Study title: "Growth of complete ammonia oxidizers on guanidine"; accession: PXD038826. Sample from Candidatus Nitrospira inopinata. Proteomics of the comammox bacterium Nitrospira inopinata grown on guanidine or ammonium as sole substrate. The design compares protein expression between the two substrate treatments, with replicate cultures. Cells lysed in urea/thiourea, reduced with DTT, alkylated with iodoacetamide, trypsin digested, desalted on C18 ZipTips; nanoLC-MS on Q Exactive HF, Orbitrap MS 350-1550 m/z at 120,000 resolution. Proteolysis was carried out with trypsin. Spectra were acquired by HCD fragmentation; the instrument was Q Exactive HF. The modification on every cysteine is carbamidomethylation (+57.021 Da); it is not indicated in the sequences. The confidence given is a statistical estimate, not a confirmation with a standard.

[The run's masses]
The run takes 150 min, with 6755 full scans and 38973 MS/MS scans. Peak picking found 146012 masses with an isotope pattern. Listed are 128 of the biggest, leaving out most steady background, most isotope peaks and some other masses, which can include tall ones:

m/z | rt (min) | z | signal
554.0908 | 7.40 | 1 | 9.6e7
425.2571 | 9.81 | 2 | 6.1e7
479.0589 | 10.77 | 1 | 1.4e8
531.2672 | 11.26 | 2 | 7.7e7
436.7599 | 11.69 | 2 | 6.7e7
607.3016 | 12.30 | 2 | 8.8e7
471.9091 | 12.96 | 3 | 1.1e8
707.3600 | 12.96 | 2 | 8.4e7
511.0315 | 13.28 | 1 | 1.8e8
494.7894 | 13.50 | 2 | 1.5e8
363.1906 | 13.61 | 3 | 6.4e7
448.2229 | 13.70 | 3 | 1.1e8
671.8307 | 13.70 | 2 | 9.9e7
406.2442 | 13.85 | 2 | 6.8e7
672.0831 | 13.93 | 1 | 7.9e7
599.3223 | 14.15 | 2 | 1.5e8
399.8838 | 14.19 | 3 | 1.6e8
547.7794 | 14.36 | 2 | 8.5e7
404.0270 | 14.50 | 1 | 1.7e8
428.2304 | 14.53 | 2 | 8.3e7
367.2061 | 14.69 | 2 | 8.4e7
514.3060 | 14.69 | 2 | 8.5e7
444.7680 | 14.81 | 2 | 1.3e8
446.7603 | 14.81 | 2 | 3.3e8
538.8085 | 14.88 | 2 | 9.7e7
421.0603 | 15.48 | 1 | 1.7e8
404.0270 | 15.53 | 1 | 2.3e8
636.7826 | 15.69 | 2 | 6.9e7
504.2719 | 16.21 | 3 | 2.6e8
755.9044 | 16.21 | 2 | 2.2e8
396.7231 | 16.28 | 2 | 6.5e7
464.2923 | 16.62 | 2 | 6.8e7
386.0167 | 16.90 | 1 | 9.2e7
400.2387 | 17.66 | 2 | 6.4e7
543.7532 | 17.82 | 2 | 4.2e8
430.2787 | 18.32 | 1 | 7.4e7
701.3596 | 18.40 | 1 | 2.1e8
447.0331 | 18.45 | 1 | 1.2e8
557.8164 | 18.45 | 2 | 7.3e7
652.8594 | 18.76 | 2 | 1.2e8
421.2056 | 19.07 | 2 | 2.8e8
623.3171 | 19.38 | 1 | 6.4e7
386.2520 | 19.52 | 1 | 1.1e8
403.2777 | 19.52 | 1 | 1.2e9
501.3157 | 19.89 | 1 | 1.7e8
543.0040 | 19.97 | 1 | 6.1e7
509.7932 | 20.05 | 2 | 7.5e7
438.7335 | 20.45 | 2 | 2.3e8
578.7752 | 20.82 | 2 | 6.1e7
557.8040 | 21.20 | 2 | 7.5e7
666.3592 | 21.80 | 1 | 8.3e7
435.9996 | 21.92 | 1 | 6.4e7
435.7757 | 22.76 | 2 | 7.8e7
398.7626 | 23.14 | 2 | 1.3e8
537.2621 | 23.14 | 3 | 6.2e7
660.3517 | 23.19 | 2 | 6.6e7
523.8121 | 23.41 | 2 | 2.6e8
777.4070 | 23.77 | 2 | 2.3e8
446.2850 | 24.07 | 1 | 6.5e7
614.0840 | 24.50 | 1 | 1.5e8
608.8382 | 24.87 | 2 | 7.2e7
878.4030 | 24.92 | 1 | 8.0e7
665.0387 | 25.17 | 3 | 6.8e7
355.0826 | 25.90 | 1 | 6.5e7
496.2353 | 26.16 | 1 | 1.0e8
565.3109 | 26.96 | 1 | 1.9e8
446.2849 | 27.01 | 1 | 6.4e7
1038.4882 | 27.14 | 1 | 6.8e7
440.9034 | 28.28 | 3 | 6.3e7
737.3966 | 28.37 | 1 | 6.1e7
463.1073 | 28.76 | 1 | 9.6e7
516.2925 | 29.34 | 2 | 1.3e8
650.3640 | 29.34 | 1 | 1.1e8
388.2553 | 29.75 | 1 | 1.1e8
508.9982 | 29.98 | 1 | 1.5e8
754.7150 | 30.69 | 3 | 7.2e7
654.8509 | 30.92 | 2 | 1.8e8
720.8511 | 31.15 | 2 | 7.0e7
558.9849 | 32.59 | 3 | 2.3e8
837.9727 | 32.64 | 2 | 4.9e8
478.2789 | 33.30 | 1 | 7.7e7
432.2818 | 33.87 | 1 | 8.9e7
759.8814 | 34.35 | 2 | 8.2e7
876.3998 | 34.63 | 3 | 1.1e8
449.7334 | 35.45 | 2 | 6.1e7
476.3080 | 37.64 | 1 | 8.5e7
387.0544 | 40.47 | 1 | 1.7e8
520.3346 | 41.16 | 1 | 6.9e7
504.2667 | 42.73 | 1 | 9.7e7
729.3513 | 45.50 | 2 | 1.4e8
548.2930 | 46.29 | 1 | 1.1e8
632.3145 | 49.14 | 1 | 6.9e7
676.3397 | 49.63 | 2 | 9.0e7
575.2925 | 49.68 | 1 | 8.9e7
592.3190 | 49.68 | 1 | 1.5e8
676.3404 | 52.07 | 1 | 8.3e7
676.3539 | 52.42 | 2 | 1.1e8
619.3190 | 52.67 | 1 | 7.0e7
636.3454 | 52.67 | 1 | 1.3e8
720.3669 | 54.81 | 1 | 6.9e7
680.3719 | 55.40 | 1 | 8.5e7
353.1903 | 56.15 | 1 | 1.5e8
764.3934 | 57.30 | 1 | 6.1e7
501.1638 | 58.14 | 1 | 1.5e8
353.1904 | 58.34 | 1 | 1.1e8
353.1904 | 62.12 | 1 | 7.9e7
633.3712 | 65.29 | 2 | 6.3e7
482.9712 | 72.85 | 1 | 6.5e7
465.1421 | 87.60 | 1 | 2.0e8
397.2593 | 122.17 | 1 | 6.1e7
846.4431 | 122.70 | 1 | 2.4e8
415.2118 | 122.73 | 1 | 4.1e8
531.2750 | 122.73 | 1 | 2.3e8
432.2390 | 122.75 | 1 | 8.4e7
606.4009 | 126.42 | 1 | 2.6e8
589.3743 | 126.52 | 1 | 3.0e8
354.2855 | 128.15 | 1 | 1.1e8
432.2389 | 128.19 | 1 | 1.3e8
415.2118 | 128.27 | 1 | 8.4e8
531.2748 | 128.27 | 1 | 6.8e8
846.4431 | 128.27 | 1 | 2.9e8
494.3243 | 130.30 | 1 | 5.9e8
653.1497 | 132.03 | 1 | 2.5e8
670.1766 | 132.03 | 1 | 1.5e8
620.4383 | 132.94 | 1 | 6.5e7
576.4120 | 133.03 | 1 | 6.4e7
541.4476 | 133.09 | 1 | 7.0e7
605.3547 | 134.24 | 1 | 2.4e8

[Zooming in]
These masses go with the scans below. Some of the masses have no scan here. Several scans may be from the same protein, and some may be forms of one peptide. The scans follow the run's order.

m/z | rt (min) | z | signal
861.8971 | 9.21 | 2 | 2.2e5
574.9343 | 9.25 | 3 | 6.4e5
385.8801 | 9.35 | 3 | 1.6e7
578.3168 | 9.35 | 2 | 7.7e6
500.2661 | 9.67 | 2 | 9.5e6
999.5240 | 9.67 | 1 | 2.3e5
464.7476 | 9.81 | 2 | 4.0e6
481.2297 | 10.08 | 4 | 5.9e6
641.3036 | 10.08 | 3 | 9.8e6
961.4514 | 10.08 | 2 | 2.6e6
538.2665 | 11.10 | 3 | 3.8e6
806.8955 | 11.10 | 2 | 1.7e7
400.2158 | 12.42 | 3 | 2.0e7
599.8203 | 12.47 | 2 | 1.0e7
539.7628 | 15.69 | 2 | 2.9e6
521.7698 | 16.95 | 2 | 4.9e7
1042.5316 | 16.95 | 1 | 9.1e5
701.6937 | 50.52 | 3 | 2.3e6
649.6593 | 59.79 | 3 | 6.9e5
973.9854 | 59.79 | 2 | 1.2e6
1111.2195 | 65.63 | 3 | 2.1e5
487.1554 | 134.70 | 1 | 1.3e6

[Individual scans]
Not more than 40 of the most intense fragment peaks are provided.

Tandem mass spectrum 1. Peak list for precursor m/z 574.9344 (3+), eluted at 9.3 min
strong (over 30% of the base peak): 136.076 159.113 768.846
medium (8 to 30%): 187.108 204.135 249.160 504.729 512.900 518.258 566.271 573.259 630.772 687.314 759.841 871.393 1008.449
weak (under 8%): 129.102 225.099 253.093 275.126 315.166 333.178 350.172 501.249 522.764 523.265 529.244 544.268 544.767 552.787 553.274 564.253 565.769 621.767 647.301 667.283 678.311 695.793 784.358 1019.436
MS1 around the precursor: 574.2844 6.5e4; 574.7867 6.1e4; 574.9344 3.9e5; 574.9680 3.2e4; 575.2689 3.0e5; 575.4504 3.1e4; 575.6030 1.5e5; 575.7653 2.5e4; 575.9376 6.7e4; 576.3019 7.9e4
Fragment assignments:
m/z 204.135: y2 +GK
m/z 333.178: y3 +E
m/z 518.258: y5 +GQ
m/z 647.301: y6 +E
m/z 784.358: y7 +H
m/z 871.393: y8 +S
m/z 1008.449: y9 +H
m/z 504.729: y9(2+)
m/z 573.259: y10(2+) +H
m/z 630.772: y11(2+) +D
m/z 687.314: y12(2+) +I
m/z 768.846: y13(2+) +Y
m/z 512.900: y13(3+)
m/z 187.108: b2 +SV
m/z 350.172: b3 +Y
m/z 129.102: y1-H2O
m/z 315.166: y3-H2O
m/z 564.253: y10-H2O(2+)
m/z 621.767: y11-H2O(2+)
m/z 678.311: y12-H2O(2+)
m/z 759.841: y13-H2O(2+)
m/z 159.113: a2
m/z 225.099: internal HS
m/z 253.093: internal DH
m/z 275.126: internal HH
m/z 529.244: internal YIDH
m/z 136.076: imm Y
Putative peptide: SVYIDHHSHEGQEGK [99%]

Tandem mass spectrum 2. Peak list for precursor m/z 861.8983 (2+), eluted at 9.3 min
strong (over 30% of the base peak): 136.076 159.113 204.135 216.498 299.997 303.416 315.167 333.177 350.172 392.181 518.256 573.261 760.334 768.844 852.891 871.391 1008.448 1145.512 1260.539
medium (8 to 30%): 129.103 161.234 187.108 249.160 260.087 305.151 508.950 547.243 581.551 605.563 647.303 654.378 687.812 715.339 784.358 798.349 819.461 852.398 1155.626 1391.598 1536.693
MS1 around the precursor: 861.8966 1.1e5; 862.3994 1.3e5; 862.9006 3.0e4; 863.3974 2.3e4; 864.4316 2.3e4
The same neutral mass as scan 1, in a different charge state and at about the same time. The peaks in common include scan 1's y3, y5, y6, y7, y8, y9, y10(2+) and y13(2+).
Fragment assignments:
m/z 204.135: y2 +GK
m/z 333.177: y3 +E
m/z 518.256: y5 +GQ
m/z 647.303: y6 +E
m/z 784.358: y7 +H
m/z 871.391: y8 +S
m/z 1008.448: y9 +H
m/z 1145.512: y10 +H
m/z 573.261: y10(2+)
m/z 1260.539: y11 +D
m/z 1536.693: y13 +YI
m/z 768.844: y13(2+)
m/z 187.108: b2 +SV
m/z 350.172: b3 +Y
m/z 715.339: b6 +IDH
m/z 852.398: b7 +H
m/z 760.334: b13(2+)
m/z 129.103: y1-H2O
m/z 315.167: y3-H2O
m/z 159.113: a2
m/z 852.891: p-H2O(2+)
m/z 392.181: internal YID
m/z 136.076: imm Y
Putative peptide: SVYIDHHSHEGQEGK [99%]

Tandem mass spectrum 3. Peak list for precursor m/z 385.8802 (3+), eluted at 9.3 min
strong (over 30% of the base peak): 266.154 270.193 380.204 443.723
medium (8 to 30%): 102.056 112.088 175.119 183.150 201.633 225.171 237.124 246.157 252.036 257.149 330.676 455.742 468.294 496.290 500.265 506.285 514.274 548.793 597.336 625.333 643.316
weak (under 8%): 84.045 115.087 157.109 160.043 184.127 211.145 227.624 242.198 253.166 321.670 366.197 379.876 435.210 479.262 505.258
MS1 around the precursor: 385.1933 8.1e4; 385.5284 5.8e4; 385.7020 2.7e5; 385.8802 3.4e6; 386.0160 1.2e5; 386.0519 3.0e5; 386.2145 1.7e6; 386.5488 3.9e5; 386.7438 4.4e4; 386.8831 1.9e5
Fragment assignments:
m/z 175.119: y1 +R
m/z 246.157: y2 +A
m/z 201.633: y3(2+) +R
m/z 266.154: y4(2+) +E
m/z 330.676: y5(2+) +E
m/z 443.723: y7(2+) +PE
m/z 500.265: y8(2+) +L
m/z 270.193: b2 +RL
m/z 184.127: b3(2+) +P
m/z 496.290: b4 +E
m/z 625.333: b5 +E
m/z 455.742: b7(2+) +ER
m/z 157.109: y1-H2O
m/z 514.274: y4-NH3
m/z 257.149: y4-H2O(2+)
m/z 643.316: y5-NH3
m/z 321.670: y5-H2O(2+)
m/z 435.210: y7-NH3(2+)
m/z 253.166: b2-NH3
m/z 479.262: b4-NH3
m/z 242.198: a2
m/z 468.294: a4
m/z 597.336: a5
m/z 379.876: p-H2O(3+)
m/z 380.204: p-NH3(3+)
m/z 183.150: internal LP-CO
m/z 211.145: internal LP
m/z 84.045: imm E-H2O
m/z 102.056: imm E
m/z 112.088: imm R-NH3
Putative peptide: RLPEEERAR [99%]

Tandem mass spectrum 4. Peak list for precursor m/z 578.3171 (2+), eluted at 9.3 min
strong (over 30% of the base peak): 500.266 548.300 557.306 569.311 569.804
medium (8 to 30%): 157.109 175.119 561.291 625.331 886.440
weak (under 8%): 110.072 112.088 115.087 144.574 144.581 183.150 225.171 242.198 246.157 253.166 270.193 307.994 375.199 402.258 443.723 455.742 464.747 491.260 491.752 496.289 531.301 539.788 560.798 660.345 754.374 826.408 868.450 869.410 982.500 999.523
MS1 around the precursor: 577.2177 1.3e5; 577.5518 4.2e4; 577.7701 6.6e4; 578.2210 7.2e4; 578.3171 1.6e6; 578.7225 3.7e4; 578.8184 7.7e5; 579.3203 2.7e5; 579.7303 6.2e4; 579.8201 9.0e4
Same neutral mass as scan 3, in a different charge state and at about the same time. The peaks in common include that scan's b2, b4, b5, b7(2+), y1, y2, y7(2+) and y8(2+).
Fragment assignments:
m/z 175.119: y1 +R
m/z 246.157: y2 +A
m/z 402.258: y3 +R
m/z 531.301: y4 +E
m/z 660.345: y5 +E
m/z 886.440: y7 +PE
m/z 443.723: y7(2+)
m/z 999.523: y8 +L
m/z 500.266: y8(2+)
m/z 270.193: b2 +RL
m/z 496.289: b4 +PE
m/z 625.331: b5 +E
m/z 754.374: b6 +E
m/z 455.742: b7(2+) +R
m/z 491.260: b8(2+) +A
m/z 157.109: y1-H2O
m/z 869.410: y7-NH3
m/z 982.500: y8-NH3
m/z 491.752: y8-NH3(2+)
m/z 253.166: b2-NH3
m/z 242.198: a2
m/z 569.311: p-H2O(2+)
m/z 569.804: p-NH3(2+)
m/z 112.088: imm R-NH3
Putative peptide: RLPEEERAR [99%]

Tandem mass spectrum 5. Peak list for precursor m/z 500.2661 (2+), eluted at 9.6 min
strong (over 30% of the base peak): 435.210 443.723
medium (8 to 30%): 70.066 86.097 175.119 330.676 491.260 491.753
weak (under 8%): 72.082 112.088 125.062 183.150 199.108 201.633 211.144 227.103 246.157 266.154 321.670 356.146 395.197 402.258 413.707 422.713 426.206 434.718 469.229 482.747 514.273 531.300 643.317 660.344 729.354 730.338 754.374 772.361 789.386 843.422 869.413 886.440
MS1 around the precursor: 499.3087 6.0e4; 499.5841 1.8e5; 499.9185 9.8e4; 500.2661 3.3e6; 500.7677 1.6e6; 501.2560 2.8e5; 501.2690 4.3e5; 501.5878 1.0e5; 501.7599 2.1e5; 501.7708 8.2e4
Against scan 3, this peptide measures about 156.10 Da lighter. Recurring here: that scan's y1, y2, y4(2+), y5(2+) and y7(2+). Shifted by that mass: that scan's b5 to 469.229 (b4 here).
Fragment assignments:
m/z 175.119: y1 +R
m/z 246.157: y2 +A
m/z 402.258: y3 +R
m/z 531.300: y4 +E
m/z 266.154: y4(2+)
m/z 660.344: y5 +E
m/z 330.676: y5(2+)
m/z 789.386: y6 +E
m/z 395.197: y6(2+)
m/z 886.440: y7 +P
m/z 443.723: y7(2+)
m/z 211.144: b2 +LP
m/z 469.229: b4 +EE
m/z 754.374: b6 +ER
m/z 514.273: y4-NH3
m/z 643.317: y5-NH3
m/z 321.670: y5-H2O(2+)
m/z 772.361: y6-NH3
m/z 869.413: y7-NH3
m/z 434.718: y7-H2O(2+)
m/z 435.210: y7-NH3(2+)
m/z 183.150: a2
m/z 491.260: p-H2O(2+)
m/z 491.753: p-NH3(2+)
m/z 199.108: internal PE-CO
m/z 227.103: internal PE
m/z 356.146: internal PEE
m/z 70.066: imm P
m/z 86.097: imm L/I
m/z 112.088: imm R-NH3
Putative peptide: LPEEERAR [99%]

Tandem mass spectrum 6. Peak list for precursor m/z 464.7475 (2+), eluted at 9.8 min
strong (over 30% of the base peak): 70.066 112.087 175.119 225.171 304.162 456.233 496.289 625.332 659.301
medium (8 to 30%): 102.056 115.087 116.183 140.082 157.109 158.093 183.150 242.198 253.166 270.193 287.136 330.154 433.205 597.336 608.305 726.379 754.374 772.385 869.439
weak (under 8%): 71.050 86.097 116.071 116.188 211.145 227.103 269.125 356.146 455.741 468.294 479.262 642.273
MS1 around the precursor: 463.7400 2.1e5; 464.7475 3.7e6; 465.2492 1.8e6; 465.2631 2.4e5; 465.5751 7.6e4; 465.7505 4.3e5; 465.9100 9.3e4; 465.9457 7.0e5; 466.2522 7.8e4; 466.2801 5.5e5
Against scan 3, this peptide measures about 227.14 Da lighter. The peaks in common include scan 3's b2, b4, b5 and y1. Moved by the same mass, divided by the ion's charge: scan 3's y7(2+) to 330.154 (y5(2+) here).
Fragment assignments:
m/z 175.119: y1 +R
m/z 304.162: y2 +E
m/z 433.205: y3 +E
m/z 659.301: y5 +PE
m/z 330.154: y5(2+)
m/z 772.385: y6 +L
m/z 270.193: b2 +RL
m/z 496.289: b4 +PE
m/z 625.332: b5 +E
m/z 754.374: b6 +E
m/z 157.109: y1-H2O
m/z 158.093: y1-NH3
m/z 287.136: y2-NH3
m/z 642.273: y5-NH3
m/z 253.166: b2-NH3
m/z 479.262: b4-NH3
m/z 608.305: b5-NH3
m/z 242.198: a2
m/z 468.294: a4
m/z 597.336: a5
m/z 726.379: a6
m/z 455.741: p-H2O(2+)
m/z 456.233: p-NH3(2+)
m/z 183.150: internal LP-CO
m/z 211.145: internal LP
m/z 227.103: internal PE
m/z 356.146: internal PEE
m/z 70.066: imm P
m/z 86.097: imm L/I
m/z 102.056: imm E
m/z 112.087: imm R-NH3
Putative peptide: RLPEEER [99%]

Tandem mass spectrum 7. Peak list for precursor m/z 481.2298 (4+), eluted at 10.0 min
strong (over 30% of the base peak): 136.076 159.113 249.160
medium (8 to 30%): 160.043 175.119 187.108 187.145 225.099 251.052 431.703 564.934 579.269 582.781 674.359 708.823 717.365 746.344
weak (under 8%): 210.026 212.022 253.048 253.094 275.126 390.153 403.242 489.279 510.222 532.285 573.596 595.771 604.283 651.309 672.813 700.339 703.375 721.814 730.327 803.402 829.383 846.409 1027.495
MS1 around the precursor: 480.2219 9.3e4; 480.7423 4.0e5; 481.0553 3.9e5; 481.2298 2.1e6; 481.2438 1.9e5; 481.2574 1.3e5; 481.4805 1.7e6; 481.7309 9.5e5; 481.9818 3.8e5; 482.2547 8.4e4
Compared with scan 2, the neutral mass is about 199.11 Da heavier. Recurring here: that scan's b2. Shifted by that mass, divided by the ion's charge: scan 2's y2 to 403.242 (y3 here), y3 to 532.285 (y4 here), y5 to 717.365 (y6 here), y6 to 846.409 (y7 here), y10(2+) to 672.813 (y11(2+) here).
Fragment assignments:
m/z 175.119: y1 +R
m/z 403.242: y3 +GK(+43.01)
m/z 532.285: y4 +E
m/z 717.365: y6 +GQ
m/z 846.409: y7 +E
m/z 604.283: y10(2+) +HSH
m/z 672.813: y11(2+) +H
m/z 730.327: y12(2+) +D
m/z 579.269: y14(3+) +YI
m/z 187.108: b2 +SV
m/z 700.339: y6-NH3
m/z 829.383: y7-NH3
m/z 595.771: y10-NH3(2+)
m/z 721.814: y12-NH3(2+)
m/z 159.113: a2
m/z 225.099: internal HS
m/z 253.094: internal DH
m/z 275.126: internal HH
m/z 390.153: internal DHH
m/z 136.076: imm Y
Putative peptide: SVYIDHHSHEGQEGK(+43.01)R [85%] or another sequence or form [15%]

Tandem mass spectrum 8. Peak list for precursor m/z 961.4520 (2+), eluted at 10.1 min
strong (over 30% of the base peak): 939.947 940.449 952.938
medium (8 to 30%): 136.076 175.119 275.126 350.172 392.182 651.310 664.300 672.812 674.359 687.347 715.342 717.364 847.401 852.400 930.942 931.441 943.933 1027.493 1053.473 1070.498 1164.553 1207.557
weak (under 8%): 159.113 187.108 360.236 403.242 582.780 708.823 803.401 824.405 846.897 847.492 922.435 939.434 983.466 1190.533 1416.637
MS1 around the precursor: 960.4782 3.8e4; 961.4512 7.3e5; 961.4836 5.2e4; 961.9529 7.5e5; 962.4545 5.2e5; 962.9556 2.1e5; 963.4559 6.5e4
Fragment assignments:
m/z 175.119: y1 +R
m/z 403.242: y3 +GK(+43.01)
m/z 717.364: y6 +GQE
m/z 983.466: y8 +HE
m/z 1070.498: y9 +S
m/z 1207.557: y10 +H
m/z 672.812: y11(2+) +H
m/z 187.108: b2 +SV
m/z 350.172: b3 +Y
m/z 715.342: b6 +IDH
m/z 852.400: b7 +H
m/z 939.434: b8 +S
m/z 1053.473: y9-NH3
m/z 1190.533: y10-NH3
m/z 664.300: y11-NH3(2+)
m/z 159.113: a2
m/z 687.347: a6
m/z 824.405: a7
m/z 952.938: p-NH3(2+)
m/z 392.182: internal YID
m/z 136.076: imm Y
Putative peptide: SVYIDHHSHEGQEGK(+43.01)R [40%] or another sequence or form [60%]

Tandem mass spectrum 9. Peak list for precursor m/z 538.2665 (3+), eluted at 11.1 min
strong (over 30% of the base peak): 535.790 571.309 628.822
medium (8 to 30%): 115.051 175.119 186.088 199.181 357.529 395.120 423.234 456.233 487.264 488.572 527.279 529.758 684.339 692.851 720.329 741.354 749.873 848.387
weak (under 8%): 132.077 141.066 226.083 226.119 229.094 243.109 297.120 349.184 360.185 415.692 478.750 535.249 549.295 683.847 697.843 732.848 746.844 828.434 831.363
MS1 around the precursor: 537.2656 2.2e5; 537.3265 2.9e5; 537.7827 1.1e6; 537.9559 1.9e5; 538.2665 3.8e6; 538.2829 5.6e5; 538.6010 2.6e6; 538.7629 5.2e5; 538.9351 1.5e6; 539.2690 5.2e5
Fragment assignments:
m/z 175.119: y1 +R
m/z 423.234: y7(2+)
m/z 487.264: y8(2+) +Q
m/z 535.790: y9(2+) +P
m/z 571.309: y10(2+) +A
m/z 628.822: y11(2+) +D
m/z 692.851: y12(2+) +Q
m/z 749.873: y13(2+) +N
m/z 115.051: b1 +(+43.01)-A
m/z 229.094: b2 +N
m/z 828.434: y7-NH3
m/z 478.750: y8-NH3(2+)
m/z 527.279: y9-NH3(2+)
m/z 683.847: y12-H2O(2+)
m/z 684.339: y12-NH3(2+)
m/z 741.354: y13-NH3(2+)
m/z 226.119: internal PQ
m/z 243.109: internal NQ
Putative peptide: (+43.01)-ANQDAPQSTTPQRR [85%] or another sequence or form [15%]

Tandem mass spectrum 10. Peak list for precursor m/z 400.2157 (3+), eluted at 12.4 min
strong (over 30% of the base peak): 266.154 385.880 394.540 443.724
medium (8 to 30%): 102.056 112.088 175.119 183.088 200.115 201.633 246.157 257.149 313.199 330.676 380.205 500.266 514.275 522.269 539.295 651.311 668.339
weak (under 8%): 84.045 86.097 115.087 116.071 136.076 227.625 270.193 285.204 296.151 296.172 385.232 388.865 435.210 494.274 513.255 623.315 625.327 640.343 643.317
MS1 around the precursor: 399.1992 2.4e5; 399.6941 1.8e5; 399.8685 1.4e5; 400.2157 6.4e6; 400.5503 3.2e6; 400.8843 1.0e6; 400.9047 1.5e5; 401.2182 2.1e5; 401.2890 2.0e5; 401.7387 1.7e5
Relative to scan 4, the neutral mass is about 43.01 Da heavier. The peaks in common include scan 4's y1, y2, y7(2+) and y8(2+). Shifted by that mass: that scan's b2 to 313.199, b4 to 539.295, b5 to 668.339.
Fragment assignments:
m/z 175.119: y1 +R
m/z 246.157: y2 +A
m/z 201.633: y3(2+) +R
m/z 266.154: y4(2+) +E
m/z 330.676: y5(2+) +E
m/z 443.724: y7(2+) +PE
m/z 296.151: y7(3+)
m/z 500.266: y8(2+) +L
m/z 200.115: b1 +(+43.01)-R
m/z 313.199: b2 +L
m/z 539.295: b4 +PE
m/z 668.339: b5 +E
m/z 385.232: y3-NH3
m/z 514.275: y4-NH3
m/z 257.149: y4-H2O(2+)
m/z 643.317: y5-NH3
m/z 435.210: y7-NH3(2+)
m/z 296.172: b2-NH3
m/z 522.269: b4-NH3
m/z 651.311: b5-NH3
m/z 285.204: a2
m/z 640.343: a5
m/z 394.540: p-NH3(3+)
m/z 84.045: imm E-H2O
m/z 86.097: imm L/I
m/z 102.056: imm E
m/z 112.088: imm R-NH3
Putative peptide: (+43.01)-RLPEEERAR [90%]

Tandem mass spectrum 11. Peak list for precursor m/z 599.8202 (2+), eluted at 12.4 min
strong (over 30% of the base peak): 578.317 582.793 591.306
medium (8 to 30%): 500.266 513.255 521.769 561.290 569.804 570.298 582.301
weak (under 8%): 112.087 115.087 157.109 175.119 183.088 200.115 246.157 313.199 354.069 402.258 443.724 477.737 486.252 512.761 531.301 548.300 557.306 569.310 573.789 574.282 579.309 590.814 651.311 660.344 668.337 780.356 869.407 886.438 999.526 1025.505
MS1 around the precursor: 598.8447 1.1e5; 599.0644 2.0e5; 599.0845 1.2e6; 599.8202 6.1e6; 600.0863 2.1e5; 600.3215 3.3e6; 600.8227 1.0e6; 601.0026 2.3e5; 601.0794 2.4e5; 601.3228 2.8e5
Same neutral mass as scan 10, at another charge and at about the same time. Shared peaks include scan 10's b1, b2, b5, y1, y2, y7(2+) and y8(2+).
Fragment assignments:
m/z 175.119: y1 +R
m/z 246.157: y2 +A
m/z 402.258: y3 +R
m/z 531.301: y4 +E
m/z 660.344: y5 +E
m/z 886.438: y7 +PE
m/z 443.724: y7(2+)
m/z 999.526: y8 +L
m/z 500.266: y8(2+)
m/z 200.115: b1 +(+43.01)-R
m/z 313.199: b2 +L
m/z 668.337: b5 +PEE
m/z 512.761: b8(2+) +ERA
m/z 157.109: y1-H2O
m/z 869.407: y7-NH3
m/z 651.311: b5-NH3
m/z 780.356: b6-NH3
m/z 590.814: p-H2O(2+)
m/z 591.306: p-NH3(2+)
m/z 112.087: imm R-NH3
Putative peptide: (+43.01)-RLPEEERAR [85%] or another sequence or form [15%]

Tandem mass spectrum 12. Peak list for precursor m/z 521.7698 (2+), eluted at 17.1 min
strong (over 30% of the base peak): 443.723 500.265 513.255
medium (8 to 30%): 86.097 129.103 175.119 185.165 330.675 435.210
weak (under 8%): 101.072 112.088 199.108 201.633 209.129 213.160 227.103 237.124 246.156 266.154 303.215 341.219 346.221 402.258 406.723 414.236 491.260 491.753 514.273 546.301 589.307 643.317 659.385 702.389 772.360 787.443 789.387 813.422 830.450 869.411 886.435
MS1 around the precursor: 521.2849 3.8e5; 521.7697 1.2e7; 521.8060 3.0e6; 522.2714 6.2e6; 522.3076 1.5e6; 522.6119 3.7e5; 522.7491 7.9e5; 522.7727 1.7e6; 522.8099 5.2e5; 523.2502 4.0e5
Relative to scan 5, the neutral mass is about 43.01 Da heavier. Recurring here: that scan's y1, y2, y3, y4(2+), y5(2+), y6, y7 and y7(2+).
Fragment assignments:
m/z 175.119: y1 +R
m/z 246.156: y2 +A
m/z 402.258: y3 +R
m/z 266.154: y4(2+) +E
m/z 330.675: y5(2+) +E
m/z 789.387: y6 +E
m/z 886.435: y7 +P
m/z 443.723: y7(2+)
m/z 514.273: y4-NH3
m/z 643.317: y5-NH3
m/z 772.360: y6-NH3
m/z 869.411: y7-NH3
m/z 435.210: y7-NH3(2+)
m/z 129.103: a1
m/z 513.255: p-NH3(2+)
m/z 199.108: internal PE-CO
m/z 227.103: internal PE
m/z 86.097: imm L/I
m/z 112.088: imm R-NH3
Putative peptide: (+43.01)-LPEEERAR [90%]

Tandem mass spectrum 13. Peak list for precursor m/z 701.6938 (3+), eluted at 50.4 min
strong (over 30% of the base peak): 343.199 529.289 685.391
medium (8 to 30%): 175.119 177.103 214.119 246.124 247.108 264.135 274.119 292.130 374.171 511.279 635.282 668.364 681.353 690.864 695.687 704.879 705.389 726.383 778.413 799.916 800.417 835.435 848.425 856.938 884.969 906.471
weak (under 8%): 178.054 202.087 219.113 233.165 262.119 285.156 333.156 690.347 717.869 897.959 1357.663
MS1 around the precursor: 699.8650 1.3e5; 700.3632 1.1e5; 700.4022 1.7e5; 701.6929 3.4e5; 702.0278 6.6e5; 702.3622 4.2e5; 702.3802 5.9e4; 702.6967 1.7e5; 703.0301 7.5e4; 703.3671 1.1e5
Fragment assignments:
m/z 175.119: y1 +R
m/z 685.391: y5
m/z 343.199: y5(2+)
m/z 800.417: y6 +D
m/z 690.864: y10(2+)
m/z 726.383: y11(2+) +A
m/z 799.916: y12(2+) +F
m/z 856.938: y13(2+) +N
m/z 906.471: y14(2+) +V
m/z 292.130: b2 +QY
m/z 668.364: y5-NH3
m/z 717.869: y11-NH3(2+)
m/z 848.425: y13-NH3(2+)
m/z 897.959: y14-NH3(2+)
m/z 274.119: b2-H2O
m/z 374.171: b3-NH3
m/z 635.282: b5-NH3
m/z 264.135: a2
m/z 695.687: p-H2O(3+)
m/z 214.119: internal VN
m/z 219.113: internal FA
m/z 262.119: internal NF
m/z 333.156: internal NFA
m/z 511.279: internal PAWR
Putative peptide: QYVNFAFYK(+43.01)VDPAWRR [80%] or another sequence or form [20%]

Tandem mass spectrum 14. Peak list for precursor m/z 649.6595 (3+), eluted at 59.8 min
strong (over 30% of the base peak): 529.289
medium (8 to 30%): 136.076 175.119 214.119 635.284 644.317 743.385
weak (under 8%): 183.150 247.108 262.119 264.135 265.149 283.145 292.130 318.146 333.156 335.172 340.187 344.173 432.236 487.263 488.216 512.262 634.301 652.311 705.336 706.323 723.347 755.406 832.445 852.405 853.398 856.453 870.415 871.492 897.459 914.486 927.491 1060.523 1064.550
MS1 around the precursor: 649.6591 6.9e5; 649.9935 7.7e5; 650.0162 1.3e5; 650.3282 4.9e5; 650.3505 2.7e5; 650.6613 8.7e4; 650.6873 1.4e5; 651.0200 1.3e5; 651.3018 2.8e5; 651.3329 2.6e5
Fragment assignments:
m/z 175.119: y1 +R
m/z 432.236: y3 +AW
m/z 529.289: y4 +P
m/z 265.149: y4(2+)
m/z 644.317: y5 +D
m/z 743.385: y6 +V
m/z 914.486: y7 +K(+43.01)
m/z 292.130: b2 +QY
m/z 652.311: b5 +VNF
m/z 723.347: b6 +A
m/z 870.415: b7 +F
m/z 344.173: y2-NH3
m/z 512.262: y4-NH3
m/z 897.459: y7-NH3
m/z 1060.523: y8-NH3
m/z 488.216: b4-NH3
m/z 634.301: b5-H2O
m/z 635.284: b5-NH3
m/z 705.336: b6-H2O
m/z 706.323: b6-NH3
m/z 852.405: b7-H2O
m/z 853.398: b7-NH3
m/z 264.135: a2
m/z 214.119: internal VN
m/z 262.119: internal NF
m/z 333.156: internal NFA
m/z 335.172: internal YK(+43.01)
m/z 136.076: imm Y
Putative peptide: QYVNFAFYK(+43.01)VDPAWR [90%]

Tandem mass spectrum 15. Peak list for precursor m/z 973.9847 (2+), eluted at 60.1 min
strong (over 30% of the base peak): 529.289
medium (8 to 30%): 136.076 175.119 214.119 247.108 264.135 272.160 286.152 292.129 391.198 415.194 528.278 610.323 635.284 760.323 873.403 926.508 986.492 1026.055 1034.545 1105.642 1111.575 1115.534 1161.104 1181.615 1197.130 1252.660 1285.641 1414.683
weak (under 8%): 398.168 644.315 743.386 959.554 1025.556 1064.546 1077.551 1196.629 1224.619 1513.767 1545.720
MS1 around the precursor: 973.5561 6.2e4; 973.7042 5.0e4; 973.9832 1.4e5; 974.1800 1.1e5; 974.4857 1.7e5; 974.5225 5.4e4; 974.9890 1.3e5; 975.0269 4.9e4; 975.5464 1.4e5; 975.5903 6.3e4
Fragment assignments:
m/z 175.119: y1 +R
m/z 529.289: y4 +PAW
m/z 644.315: y5 +D
m/z 743.386: y6 +V
m/z 1077.551: y8 +YK(+43.01)
m/z 1224.619: y9 +F
m/z 292.129: b2 +QY
m/z 391.198: b3 +V
m/z 635.284: b5-NH3
m/z 1285.641: b10-H2O
m/z 264.135: a2
m/z 214.119: internal VN
m/z 136.076: imm Y
Putative peptide: QYVNFAFYK(+43.01)VDPAWR [50%] or (+43.01)-QYVNFAFYKVDPAWR [20%] or another sequence or form [30%]
The fragments leave the site open.

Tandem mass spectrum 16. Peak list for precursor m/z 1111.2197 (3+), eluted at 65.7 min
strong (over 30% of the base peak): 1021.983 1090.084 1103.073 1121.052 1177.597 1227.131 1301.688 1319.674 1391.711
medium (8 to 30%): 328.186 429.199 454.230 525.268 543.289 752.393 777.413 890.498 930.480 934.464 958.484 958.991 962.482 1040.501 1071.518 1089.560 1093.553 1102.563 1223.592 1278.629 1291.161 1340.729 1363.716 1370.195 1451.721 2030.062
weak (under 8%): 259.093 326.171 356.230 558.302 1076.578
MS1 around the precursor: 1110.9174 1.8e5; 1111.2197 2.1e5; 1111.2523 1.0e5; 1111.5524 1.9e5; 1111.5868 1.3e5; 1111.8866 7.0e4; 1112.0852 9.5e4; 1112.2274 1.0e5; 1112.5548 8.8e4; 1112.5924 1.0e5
Fragment assignments:
m/z 752.393: y5
m/z 1021.983: y17(2+)
m/z 1071.518: y18(2+) +V
m/z 1121.052: y19(2+) +V
m/z 1177.597: y20(2+) +L
m/z 1227.131: y21(2+) +V
m/z 1291.161: y22(2+) +Q
m/z 1319.674: y23(2+) +G
m/z 1370.195: y24(2+) +T
m/z 1451.721: y25(2+) +Y
m/z 429.199: b4
m/z 259.093: internal EE
Putative peptide: AVEEYTGQVLVVPYSAVGIRGDCDFMLWR as its M+1 isotope [90%]

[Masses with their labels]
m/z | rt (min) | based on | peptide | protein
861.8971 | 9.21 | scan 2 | SVYIDHHSHEGQEGK | cld
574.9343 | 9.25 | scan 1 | SVYIDHHSHEGQEGK | cld
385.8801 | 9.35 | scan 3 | RLPEEERAR | cld
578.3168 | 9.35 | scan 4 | RLPEEERAR | cld
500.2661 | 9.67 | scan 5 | LPEEERAR | cld
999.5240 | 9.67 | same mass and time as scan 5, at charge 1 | LPEEERAR | cld
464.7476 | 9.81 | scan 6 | RLPEEER | cld
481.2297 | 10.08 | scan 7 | SVYIDHHSHEGQEGK(+43.01)R | cld
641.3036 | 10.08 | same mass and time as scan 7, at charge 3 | SVYIDHHSHEGQEGK(+43.01)R | cld
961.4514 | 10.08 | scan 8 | SVYIDHHSHEGQEGK(+43.01)R (only a guess) | cld, if the peptide is right
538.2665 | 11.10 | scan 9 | (+43.01)-ANQDAPQSTTPQRR | cld
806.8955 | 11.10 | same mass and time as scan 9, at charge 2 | (+43.01)-ANQDAPQSTTPQRR | cld
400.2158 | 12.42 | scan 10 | (+43.01)-RLPEEERAR | cld
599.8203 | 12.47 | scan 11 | (+43.01)-RLPEEERAR | cld
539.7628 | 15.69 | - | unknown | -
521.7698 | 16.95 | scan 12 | (+43.01)-LPEEERAR | cld
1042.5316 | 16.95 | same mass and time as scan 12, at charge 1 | (+43.01)-LPEEERAR | cld
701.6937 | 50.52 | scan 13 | QYVNFAFYK(+43.01)VDPAWRR (uncertain) | cld, if the peptide is right
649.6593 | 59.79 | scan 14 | QYVNFAFYK(+43.01)VDPAWR | cld
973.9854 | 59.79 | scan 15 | QYVNFAFYK(+43.01)VDPAWR (only a guess) | cld, if the peptide is right
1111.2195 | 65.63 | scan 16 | AVEEYTGQVLVVPYSAVGIRGDCDFMLWR as its M+1 isotope | cld
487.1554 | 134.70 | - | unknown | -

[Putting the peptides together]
- Scans 1, 2, 3, 4, 5, 6, 7, 9, 10, 11, 12, 14 and 16: 8 peptides of Chlorite dismutase (cld, A0A0S4KKY5, Candidatus Nitrospira). These scans cover residues 2-39, 47-75 and 112-127 of its 240 residues. Scans 8, 13 and 15 may belong here too.